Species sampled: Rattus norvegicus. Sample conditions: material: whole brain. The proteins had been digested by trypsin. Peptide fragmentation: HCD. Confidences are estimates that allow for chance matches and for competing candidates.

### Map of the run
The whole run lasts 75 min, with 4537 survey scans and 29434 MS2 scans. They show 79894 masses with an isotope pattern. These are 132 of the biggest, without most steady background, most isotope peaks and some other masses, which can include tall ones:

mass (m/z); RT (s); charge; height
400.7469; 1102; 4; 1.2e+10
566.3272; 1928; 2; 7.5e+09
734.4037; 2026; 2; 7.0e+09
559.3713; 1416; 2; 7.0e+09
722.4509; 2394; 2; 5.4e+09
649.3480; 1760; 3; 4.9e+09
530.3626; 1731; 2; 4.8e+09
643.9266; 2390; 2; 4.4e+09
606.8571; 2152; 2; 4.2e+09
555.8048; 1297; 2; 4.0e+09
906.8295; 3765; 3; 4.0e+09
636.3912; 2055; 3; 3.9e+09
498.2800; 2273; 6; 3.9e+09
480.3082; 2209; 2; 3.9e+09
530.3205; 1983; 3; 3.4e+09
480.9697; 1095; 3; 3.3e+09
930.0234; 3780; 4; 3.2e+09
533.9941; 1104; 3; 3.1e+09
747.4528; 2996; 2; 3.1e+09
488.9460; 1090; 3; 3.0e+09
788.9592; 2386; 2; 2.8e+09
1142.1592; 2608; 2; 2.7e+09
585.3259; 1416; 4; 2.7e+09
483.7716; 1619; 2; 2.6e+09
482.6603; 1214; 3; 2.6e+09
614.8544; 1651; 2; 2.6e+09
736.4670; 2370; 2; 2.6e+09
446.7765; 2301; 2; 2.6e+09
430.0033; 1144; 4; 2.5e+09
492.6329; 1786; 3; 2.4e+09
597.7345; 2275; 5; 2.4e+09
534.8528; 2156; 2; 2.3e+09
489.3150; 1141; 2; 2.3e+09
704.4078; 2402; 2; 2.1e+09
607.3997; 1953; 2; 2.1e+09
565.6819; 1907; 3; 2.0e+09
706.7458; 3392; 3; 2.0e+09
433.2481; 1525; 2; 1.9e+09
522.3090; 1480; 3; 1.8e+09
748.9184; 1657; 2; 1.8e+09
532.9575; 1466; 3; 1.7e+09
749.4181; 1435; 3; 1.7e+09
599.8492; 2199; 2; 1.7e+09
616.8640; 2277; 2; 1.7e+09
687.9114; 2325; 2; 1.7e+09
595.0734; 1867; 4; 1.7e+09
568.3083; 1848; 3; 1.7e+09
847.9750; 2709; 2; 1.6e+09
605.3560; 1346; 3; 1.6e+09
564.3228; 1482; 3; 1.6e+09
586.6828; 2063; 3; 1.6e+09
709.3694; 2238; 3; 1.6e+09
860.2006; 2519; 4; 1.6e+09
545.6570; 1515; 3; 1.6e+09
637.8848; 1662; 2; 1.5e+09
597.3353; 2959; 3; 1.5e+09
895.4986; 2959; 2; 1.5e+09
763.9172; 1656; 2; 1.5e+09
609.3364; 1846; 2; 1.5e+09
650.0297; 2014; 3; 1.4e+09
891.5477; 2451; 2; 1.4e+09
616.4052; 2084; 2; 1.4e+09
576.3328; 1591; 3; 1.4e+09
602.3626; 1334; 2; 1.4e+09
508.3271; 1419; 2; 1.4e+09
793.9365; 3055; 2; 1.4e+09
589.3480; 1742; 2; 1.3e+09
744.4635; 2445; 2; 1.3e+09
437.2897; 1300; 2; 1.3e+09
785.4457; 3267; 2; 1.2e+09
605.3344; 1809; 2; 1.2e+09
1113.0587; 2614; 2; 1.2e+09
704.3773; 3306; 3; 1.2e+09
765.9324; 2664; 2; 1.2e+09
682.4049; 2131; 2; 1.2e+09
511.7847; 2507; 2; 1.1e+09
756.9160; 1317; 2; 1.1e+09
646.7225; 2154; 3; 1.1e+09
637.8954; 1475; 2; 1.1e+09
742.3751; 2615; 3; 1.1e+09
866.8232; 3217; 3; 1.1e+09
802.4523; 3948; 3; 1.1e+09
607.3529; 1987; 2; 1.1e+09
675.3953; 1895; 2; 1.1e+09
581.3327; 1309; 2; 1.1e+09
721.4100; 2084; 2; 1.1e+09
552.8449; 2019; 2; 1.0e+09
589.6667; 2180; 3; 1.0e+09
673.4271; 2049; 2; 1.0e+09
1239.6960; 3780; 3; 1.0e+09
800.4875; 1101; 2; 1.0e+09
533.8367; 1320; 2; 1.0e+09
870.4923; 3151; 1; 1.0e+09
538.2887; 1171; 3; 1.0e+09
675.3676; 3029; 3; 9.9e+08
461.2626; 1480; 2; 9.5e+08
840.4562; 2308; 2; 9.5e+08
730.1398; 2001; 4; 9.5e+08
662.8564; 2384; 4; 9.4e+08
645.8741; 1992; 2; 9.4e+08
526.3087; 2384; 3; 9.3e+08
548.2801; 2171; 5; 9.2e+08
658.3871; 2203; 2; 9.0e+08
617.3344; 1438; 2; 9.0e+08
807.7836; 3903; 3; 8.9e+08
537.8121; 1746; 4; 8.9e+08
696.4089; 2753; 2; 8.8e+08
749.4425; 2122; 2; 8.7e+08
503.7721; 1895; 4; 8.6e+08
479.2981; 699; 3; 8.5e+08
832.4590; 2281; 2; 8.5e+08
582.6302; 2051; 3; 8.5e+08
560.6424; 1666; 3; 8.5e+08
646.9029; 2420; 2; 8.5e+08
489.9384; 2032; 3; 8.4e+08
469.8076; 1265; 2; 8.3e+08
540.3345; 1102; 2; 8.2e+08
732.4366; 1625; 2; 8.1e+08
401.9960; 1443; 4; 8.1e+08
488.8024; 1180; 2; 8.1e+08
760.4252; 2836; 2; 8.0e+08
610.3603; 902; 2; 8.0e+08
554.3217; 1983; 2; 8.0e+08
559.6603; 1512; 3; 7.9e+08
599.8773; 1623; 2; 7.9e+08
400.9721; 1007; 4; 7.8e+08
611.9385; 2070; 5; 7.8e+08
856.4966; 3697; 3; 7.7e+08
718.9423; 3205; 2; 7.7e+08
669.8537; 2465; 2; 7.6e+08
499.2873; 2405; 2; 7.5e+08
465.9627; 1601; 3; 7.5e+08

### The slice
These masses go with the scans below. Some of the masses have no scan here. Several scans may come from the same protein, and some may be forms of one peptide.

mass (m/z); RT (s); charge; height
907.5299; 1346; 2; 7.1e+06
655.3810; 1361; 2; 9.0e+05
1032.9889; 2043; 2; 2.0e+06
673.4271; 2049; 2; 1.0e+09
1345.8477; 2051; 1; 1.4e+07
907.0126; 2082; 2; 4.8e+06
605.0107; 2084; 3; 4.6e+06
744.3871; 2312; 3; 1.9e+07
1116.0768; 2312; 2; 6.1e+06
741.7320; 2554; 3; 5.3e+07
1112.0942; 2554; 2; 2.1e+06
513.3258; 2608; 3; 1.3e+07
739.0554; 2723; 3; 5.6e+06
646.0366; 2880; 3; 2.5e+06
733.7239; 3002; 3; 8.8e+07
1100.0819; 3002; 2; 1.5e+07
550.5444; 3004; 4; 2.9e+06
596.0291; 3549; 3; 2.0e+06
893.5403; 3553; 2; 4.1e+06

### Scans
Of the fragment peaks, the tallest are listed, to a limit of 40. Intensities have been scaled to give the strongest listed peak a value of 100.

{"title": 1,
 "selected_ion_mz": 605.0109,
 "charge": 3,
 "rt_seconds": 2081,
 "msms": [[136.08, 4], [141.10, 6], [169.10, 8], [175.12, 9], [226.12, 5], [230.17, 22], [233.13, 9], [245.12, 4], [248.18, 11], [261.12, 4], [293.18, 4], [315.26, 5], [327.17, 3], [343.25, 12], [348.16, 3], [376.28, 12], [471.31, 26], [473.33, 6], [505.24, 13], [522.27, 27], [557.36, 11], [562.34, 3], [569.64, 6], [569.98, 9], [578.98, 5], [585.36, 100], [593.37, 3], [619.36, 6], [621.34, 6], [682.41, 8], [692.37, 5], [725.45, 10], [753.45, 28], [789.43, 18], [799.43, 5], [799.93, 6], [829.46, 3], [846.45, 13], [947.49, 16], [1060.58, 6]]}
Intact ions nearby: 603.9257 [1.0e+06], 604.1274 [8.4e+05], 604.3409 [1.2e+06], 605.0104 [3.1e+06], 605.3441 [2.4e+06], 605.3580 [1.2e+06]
Marked peaks: 175.12 is y1; 522.27 is y4; 621.34 is y5; 692.37 is y6; 789.43 is y7; 846.45 is y8; 947.49 is y9; 1060.58 is y10; 343.25 is b1; 471.31 is b2; 585.36 is b3; 682.41 is b4; 753.45 is b5; 245.12 is y2-NH3; 505.24 is y4-NH3; 315.26 is a1; 557.36 is a3; 725.45 is a5; 141.10 is PA-CO internal; 169.10 is PA internal; 226.12 is GPA internal; 233.13 is PY-CO internal; 261.12 is PY internal; 327.17 is TGPA internal; 348.16 is PYS internal; 136.08 is imm. Y; 230.17 is tag ion
Putative peptide: [TMT6plex]-LQNPAITGPAVPYSR
Estimated probability: 99%
Next best: none in contention
From: HECT-type E3 ubiquitin transferase (Nedd4l, A0A0G2JUY1)

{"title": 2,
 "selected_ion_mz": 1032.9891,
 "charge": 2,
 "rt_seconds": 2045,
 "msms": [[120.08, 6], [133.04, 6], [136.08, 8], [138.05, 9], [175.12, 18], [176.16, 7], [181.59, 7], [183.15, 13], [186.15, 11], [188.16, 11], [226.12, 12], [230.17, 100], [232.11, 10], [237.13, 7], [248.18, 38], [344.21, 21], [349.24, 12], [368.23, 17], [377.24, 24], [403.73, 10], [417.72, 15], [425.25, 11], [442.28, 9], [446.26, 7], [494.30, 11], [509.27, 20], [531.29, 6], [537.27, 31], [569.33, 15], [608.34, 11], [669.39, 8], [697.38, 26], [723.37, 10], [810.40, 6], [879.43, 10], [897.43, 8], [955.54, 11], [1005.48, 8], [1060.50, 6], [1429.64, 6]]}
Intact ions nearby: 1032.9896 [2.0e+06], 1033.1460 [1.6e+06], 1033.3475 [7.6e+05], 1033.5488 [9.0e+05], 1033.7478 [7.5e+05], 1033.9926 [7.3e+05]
Marked peaks: 175.12 is y1; 442.28 is y4; 1005.48 is y9; 1429.64 is y13; 377.24 is b1; 537.27 is b2; 723.37 is b4; 810.40 is b5; 897.43 is b6; 1060.50 is b7; 368.23 is y3-NH3; 425.25 is y4-NH3; 879.43 is b6-H2O; 349.24 is a1; 509.27 is a2; 608.34 is a3; 120.08 is imm. F; 133.04 is imm. C(cam); 136.08 is imm. Y; 230.17 is tag ion
Putative peptide: [TMT6plex]-FC[Carbamidomethyl]VSSSYSTQC[Carbamidomethyl]SGPLR
Estimated probability: 99%
Next best: none in contention
From: Adhesion G protein-coupled receptor B1 (Adgrb1, C0HL12)

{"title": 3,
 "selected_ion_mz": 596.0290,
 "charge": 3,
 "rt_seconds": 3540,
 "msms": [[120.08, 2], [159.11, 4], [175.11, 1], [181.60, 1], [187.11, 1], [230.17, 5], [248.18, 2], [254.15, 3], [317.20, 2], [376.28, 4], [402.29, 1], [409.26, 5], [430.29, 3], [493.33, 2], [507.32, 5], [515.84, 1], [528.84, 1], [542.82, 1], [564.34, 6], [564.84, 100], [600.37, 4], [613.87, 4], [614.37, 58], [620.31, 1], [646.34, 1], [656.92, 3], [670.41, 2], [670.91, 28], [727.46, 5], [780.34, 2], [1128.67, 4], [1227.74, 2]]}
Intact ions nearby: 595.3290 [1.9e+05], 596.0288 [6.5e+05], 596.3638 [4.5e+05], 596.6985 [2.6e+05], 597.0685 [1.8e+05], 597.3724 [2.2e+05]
Marked peaks: 175.11 is y2; 409.26 is b3++; 507.32 is b5++; 1128.67 is b6; 564.84 is b6++; 1227.74 is b7; 614.37 is b7++; 670.91 is b8++; 727.46 is b9++; 159.11 is SV-CO internal; 187.11 is SV internal; 230.17 is tag ion
Putative peptide: [TMT6plex]-EK[TMT6plex]TPVDVILASVG
Estimated probability: 99%
Next best: none in contention
From: Coatomer subunit gamma (Copg2, A0ABK0L4I3)

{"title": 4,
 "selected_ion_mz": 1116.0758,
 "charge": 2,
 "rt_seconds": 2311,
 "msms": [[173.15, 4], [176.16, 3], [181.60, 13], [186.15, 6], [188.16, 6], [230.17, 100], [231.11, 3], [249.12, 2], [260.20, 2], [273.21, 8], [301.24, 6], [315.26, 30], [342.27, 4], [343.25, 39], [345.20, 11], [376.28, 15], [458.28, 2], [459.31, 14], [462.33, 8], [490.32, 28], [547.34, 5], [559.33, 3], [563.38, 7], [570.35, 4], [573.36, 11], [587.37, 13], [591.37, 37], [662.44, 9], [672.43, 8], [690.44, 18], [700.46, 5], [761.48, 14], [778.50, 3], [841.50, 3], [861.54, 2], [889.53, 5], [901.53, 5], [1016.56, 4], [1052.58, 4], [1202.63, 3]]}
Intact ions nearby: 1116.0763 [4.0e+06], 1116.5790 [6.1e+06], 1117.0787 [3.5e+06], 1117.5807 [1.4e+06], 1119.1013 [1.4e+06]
Marked peaks: 376.28 is y1; 343.25 is b1; 490.32 is b2; 591.37 is b3; 690.44 is b4; 761.48 is b5; 889.53 is b6; 459.31 is y2-CH4SO; 587.37 is y3-CH4SO; 700.46 is y4-CH4SO; 901.53 is y6-CH4SO; 1016.56 is y7-CH4SO; 573.36 is b3-H2O; 672.43 is b4-H2O; 1202.63 is b9-CH4SO; 315.26 is a1; 462.33 is a2; 563.38 is a3; 662.44 is a4; 861.54 is a6; 231.11 is FT-H2O internal; 249.12 is FT internal; 230.17 is tag ion
Putative peptide: [TMT6plex]-IFTVAQM[Oxidation]DDNSIQM[Oxidation]K[TMT6plex]
Estimated probability: 99%
Next best: none in contention
From: Solute carrier family 12 member 5 (Slc12a5, Q63633) (or a close relative)

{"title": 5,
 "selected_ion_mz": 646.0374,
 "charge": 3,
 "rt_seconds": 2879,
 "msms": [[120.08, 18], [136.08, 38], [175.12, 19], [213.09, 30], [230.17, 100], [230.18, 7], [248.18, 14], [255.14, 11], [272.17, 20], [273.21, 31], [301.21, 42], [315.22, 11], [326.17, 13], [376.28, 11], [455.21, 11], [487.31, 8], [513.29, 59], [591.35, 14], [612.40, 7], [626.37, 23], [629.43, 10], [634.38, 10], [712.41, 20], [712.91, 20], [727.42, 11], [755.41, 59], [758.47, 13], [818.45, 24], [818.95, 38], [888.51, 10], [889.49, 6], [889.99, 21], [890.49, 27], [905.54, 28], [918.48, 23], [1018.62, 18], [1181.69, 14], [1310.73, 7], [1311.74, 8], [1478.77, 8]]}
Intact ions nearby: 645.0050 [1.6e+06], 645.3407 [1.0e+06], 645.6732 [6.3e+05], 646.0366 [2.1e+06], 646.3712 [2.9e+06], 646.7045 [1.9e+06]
Marked peaks: 175.12 is y1; 272.17 is y2; 629.43 is y3; 315.22 is y3++; 758.47 is y4; 905.54 is y5; 1018.62 is y6; 1181.69 is y7; 591.35 is y7++; 1310.73 is y8; 712.41 is y9++; 818.45 is y11++; 301.21 is b1; 513.29 is b3; 626.37 is b4; 755.41 is b5; 918.48 is b6; 255.14 is y2-NH3; 612.40 is y3-NH3; 888.51 is y5-NH3; 273.21 is a1; 727.42 is a5; 890.49 is a6; 213.09 is PD internal; 326.17 is PDL internal; 455.21 is PDLE internal; 487.31 is EK[TMT6plex] internal; 634.38 is FEK[TMT6plex] internal; 120.08 is imm. F; 136.08 is imm. Y; 230.17 is tag ion; 712.91 is y9++ M+1; 818.95 is y11++ M+1; 1311.74 is y8 M+1
Putative peptide: [TMT6plex]-APDLEYLFEK[TMT6plex]PR
Estimated probability: 99%
Next best: none in contention
From: Succinate dehydrogenase assembly factor 2, mitochondrial (Sdhaf2, Q5RJQ7)

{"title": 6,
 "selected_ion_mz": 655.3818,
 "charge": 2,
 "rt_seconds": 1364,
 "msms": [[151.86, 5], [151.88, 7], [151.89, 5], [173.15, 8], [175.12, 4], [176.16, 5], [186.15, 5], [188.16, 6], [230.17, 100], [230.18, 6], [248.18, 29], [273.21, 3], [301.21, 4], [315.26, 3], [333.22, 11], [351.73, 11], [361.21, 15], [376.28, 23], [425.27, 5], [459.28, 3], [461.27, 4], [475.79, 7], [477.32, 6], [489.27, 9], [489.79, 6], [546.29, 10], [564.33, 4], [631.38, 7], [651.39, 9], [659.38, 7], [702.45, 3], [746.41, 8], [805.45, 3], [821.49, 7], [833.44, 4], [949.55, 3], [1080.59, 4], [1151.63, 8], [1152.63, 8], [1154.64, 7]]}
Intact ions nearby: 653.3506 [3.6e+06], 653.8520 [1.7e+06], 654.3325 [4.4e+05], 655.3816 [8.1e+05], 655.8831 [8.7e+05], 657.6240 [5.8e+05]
Marked peaks: 376.28 is y1; 477.32 is y2; 651.39 is y4; 821.49 is y6; 949.55 is y7; 361.21 is b1; 489.27 is b2; 546.29 is b3; 659.38 is b4; 746.41 is b5; 833.44 is b6; 333.22 is a1; 461.27 is a2; 631.38 is a4; 805.45 is a6; 230.17 is tag ion
Putative peptide: [TMT6plex]-MQGLSSTK[TMT6plex]
Estimated probability: 99%
Next best: none in contention
From: FAD-dependent oxidoreductase domain containing 2 (Foxred2, A0ABK0LPK0)

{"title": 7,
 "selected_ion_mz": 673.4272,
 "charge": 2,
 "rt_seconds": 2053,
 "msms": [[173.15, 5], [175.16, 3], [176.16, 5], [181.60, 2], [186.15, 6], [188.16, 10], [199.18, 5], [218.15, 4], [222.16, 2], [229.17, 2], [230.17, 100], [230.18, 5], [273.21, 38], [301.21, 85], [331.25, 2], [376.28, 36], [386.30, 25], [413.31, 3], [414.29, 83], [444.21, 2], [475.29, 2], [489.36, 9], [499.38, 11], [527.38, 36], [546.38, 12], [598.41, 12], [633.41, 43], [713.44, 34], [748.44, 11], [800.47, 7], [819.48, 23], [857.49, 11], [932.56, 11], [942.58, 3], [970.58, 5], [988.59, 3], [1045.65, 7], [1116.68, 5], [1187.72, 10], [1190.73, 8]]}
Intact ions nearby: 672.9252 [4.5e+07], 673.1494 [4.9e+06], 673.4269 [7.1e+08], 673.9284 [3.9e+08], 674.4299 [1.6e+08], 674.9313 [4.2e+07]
Marked peaks: 376.28 is y1; 489.36 is y2; 546.38 is y3; 633.41 is y4; 748.44 is y5; 819.48 is y6; 932.56 is y7; 1045.65 is y8; 301.21 is b1; 414.29 is b2; 527.38 is b3; 598.41 is b4; 713.44 is b5; 800.47 is b6; 857.49 is b7; 970.58 is b8; 273.21 is a1; 386.30 is a2; 499.38 is a3; 942.58 is a8; 230.17 is tag ion
Putative peptide: [TMT6plex]-ALIADSGLK[TMT6plex]
Estimated probability: 99%
Next best: none in contention
From: Succinate--CoA ligase [ADP-forming] subunit beta, mitochondrial (Sucla2, F1LM47)

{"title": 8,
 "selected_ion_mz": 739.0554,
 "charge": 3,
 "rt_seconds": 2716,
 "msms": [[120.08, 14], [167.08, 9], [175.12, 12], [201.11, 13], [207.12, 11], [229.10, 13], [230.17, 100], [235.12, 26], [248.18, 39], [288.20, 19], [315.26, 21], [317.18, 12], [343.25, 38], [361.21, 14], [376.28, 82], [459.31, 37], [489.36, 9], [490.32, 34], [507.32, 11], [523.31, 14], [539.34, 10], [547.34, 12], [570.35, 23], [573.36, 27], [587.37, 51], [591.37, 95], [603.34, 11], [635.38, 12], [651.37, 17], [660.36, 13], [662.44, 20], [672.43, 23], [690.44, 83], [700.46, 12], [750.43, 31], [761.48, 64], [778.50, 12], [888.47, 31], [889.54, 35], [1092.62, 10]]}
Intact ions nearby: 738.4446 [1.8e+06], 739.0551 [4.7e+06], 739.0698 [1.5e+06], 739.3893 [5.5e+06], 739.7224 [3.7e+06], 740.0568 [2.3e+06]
Against scan 4, the neutral mass is about 15.99 Da lighter. Recurring here: scan 4's b1, b2, b3, b4, b5, b6 and y1.
Marked peaks: 376.28 is y1; 523.31 is y2; 651.37 is y3; 343.25 is b1; 490.32 is b2; 591.37 is b3; 690.44 is b4; 761.48 is b5; 889.54 is b6; 459.31 is y2-CH4SO; 587.37 is y3-CH4SO; 700.46 is y4-CH4SO; 573.36 is b3-H2O; 672.43 is b4-H2O; 315.26 is a1; 662.44 is a4; 120.08 is imm. F; 230.17 is tag ion
Putative peptide: [TMT6plex]-IFTVAQMDDNSIQM[Oxidation]K[TMT6plex]
Estimated probability: 85%
Next best: [TMT6plex]-IFTVAQM[Oxidation]DDNSIQMK[TMT6plex] (prob. 15%)
From: Solute carrier family 12 member 5 (Slc12a5, Q63633) (or a close relative)

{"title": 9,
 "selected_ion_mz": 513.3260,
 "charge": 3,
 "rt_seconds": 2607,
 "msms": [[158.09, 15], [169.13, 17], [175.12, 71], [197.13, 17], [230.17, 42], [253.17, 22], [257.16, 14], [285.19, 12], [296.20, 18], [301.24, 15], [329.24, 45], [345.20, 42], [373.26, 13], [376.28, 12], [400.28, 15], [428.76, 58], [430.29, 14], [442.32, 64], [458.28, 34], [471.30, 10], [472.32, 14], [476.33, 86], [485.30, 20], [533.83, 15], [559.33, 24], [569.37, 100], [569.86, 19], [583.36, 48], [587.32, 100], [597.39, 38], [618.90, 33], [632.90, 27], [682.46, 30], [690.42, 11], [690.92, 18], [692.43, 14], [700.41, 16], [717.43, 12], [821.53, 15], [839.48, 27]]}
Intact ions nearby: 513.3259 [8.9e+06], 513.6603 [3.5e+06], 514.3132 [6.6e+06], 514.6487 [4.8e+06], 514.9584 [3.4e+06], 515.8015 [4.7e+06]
Marked peaks: 175.12 is y1; 373.26 is y3; 472.32 is y4; 569.37 is y5; 285.19 is y5++; 682.46 is y6; 476.33 is y8++; 597.39 is y10++; 345.20 is b1; 458.28 is b2; 587.32 is b3; 700.41 is b4; 428.76 is b5++; 485.30 is b6++; 533.83 is b7++; 583.36 is b8++; 632.90 is b9++; 158.09 is y1-NH3; 257.16 is y2-NH3; 821.53 is y7-NH3; 839.48 is b5-NH3; 430.29 is a2; 559.33 is a3; 169.13 is PV-CO internal; 197.13 is PV internal; 296.20 is PVV internal; 230.17 is tag ion
Putative peptide: [TMT6plex]-DLEIRIPVVVR
Estimated probability: 99%
Next best: none in contention
From: Succinate--CoA ligase [ADP-forming] subunit beta, mitochondrial (Sucla2, F1LM47)

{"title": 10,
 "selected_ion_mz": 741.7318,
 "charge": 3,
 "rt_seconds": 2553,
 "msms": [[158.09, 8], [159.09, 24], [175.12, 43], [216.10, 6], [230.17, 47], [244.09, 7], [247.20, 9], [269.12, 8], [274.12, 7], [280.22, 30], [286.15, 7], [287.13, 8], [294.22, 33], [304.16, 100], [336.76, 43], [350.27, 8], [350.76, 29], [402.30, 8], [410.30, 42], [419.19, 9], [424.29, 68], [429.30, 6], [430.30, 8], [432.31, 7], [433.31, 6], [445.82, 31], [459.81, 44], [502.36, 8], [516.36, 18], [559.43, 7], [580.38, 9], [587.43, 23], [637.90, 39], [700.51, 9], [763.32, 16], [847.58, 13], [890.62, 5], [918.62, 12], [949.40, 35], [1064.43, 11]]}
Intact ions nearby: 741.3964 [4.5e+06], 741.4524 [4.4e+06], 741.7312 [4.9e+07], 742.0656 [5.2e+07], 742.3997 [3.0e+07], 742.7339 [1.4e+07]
Marked peaks: 175.12 is y1; 304.16 is y2; 419.19 is y3; 763.32 is y6; 949.40 is y7; 1064.43 is y8; 587.43 is b1; 294.22 is b1++; 700.51 is b2; 350.76 is b2++; 847.58 is b3; 424.29 is b3++; 918.62 is b4; 459.81 is b4++; 516.36 is b5++; 580.38 is b6++; 637.90 is b7++; 158.09 is y1-NH3; 286.15 is y2-H2O; 287.13 is y2-NH3; 559.43 is a1; 890.62 is a4; 216.10 is SQ internal; 244.09 is QD internal; 274.12 is WS internal; 159.09 is imm. W; 230.17 is tag ion
Putative peptide: [TMT6plex]-K[TMT6plex]IFALQDWSQEDER
Estimated probability: 99%
Next best: none in contention
From: Succinate--CoA ligase [ADP-forming] subunit beta, mitochondrial (Sucla2, F1LM47)

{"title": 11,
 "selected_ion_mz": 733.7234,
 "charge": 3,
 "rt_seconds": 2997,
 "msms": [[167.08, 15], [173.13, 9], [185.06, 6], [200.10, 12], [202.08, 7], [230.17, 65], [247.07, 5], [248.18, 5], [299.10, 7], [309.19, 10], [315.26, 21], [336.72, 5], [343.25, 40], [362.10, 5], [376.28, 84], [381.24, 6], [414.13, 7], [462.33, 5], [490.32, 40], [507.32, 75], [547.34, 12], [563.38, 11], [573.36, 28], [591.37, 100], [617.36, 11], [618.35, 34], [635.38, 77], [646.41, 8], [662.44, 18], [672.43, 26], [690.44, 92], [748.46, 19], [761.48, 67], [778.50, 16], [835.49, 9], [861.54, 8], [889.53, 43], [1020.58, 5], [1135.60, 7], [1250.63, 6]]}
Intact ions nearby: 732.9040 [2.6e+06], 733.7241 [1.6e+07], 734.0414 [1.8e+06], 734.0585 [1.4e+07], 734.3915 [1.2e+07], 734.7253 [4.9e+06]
Compared with scan 8, the neutral mass is about 16.00 Da lighter. Recurring here: that scan's b1, b2, b3, b4, b5, b6 and y1. Shifted by that mass: scan 8's y2 to 507.32, y3 to 635.38.
Marked peaks: 376.28 is y1; 507.32 is y2; 635.38 is y3; 748.46 is y4; 835.49 is y5; 343.25 is b1; 490.32 is b2; 591.37 is b3; 690.44 is b4; 761.48 is b5; 889.53 is b6; 1020.58 is b7; 1135.60 is b8; 1250.63 is b9; 617.36 is y3-H2O; 618.35 is y3-NH3; 573.36 is b3-H2O; 672.43 is b4-H2O; 315.26 is a1; 462.33 is a2; 563.38 is a3; 662.44 is a4; 861.54 is a6; 200.10 is AQ internal; 202.08 is NS internal; 247.07 is MD internal; 362.10 is MDD internal; 230.17 is tag ion
Putative peptide: [TMT6plex]-IFTVAQMDDNSIQMK[TMT6plex]
Estimated probability: 99%
Next best: none in contention
From: Solute carrier family 12 member 5 (Slc12a5, Q63633) (or a close relative)

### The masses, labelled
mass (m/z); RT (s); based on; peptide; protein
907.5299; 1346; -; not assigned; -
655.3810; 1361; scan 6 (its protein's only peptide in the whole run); [TMT6plex]-MQGLSSTK[TMT6plex]; Foxred2 (rests on one peptide)
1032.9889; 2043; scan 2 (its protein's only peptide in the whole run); [TMT6plex]-FC[Carbamidomethyl]VSSSYSTQC[Carbamidomethyl]SGPLR; Adgrb1 (rests on one peptide)
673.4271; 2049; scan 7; [TMT6plex]-ALIADSGLK[TMT6plex]; Sucla2
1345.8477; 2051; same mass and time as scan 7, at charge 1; [TMT6plex]-ALIADSGLK[TMT6plex]; Sucla2
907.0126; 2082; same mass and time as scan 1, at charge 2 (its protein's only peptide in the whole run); [TMT6plex]-LQNPAITGPAVPYSR; Nedd4l (rests on one peptide)
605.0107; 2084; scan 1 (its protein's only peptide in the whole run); [TMT6plex]-LQNPAITGPAVPYSR; Nedd4l (rests on one peptide)
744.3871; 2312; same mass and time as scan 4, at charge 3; [TMT6plex]-IFTVAQM[Oxidation]DDNSIQM[Oxidation]K[TMT6plex]; Slc12a5 (or a close relative)
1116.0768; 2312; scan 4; [TMT6plex]-IFTVAQM[Oxidation]DDNSIQM[Oxidation]K[TMT6plex]; Slc12a5 (or a close relative)
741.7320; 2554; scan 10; [TMT6plex]-K[TMT6plex]IFALQDWSQEDER; Sucla2
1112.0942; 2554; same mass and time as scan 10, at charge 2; [TMT6plex]-K[TMT6plex]IFALQDWSQEDER; Sucla2
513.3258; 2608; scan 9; [TMT6plex]-DLEIRIPVVVR; Sucla2
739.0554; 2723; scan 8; [TMT6plex]-IFTVAQMDDNSIQM[Oxidation]K[TMT6plex] (site uncertain); Slc12a5 (or a close relative)
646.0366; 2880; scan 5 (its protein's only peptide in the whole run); [TMT6plex]-APDLEYLFEK[TMT6plex]PR; Sdhaf2 (rests on one peptide)
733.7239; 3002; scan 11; [TMT6plex]-IFTVAQMDDNSIQMK[TMT6plex]; Slc12a5 (or a close relative)
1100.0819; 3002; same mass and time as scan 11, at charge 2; [TMT6plex]-IFTVAQMDDNSIQMK[TMT6plex]; Slc12a5 (or a close relative)
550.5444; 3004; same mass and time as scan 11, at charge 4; [TMT6plex]-IFTVAQMDDNSIQMK[TMT6plex]; Slc12a5 (or a close relative)
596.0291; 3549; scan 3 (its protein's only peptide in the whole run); [TMT6plex]-EK[TMT6plex]TPVDVILASVG; Copg2 (rests on one peptide)
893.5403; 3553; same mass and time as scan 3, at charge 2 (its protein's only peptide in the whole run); [TMT6plex]-EK[TMT6plex]TPVDVILASVG; Copg2 (rests on one peptide)

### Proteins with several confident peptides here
- Scans 7, 9 and 10: 3 peptides of Succinate--CoA ligase [ADP-forming] subunit beta, mitochondrial (Sucla2, F1LM47). These scans cover residues 272-285, 382-392 and 403-411 of its 448 residues.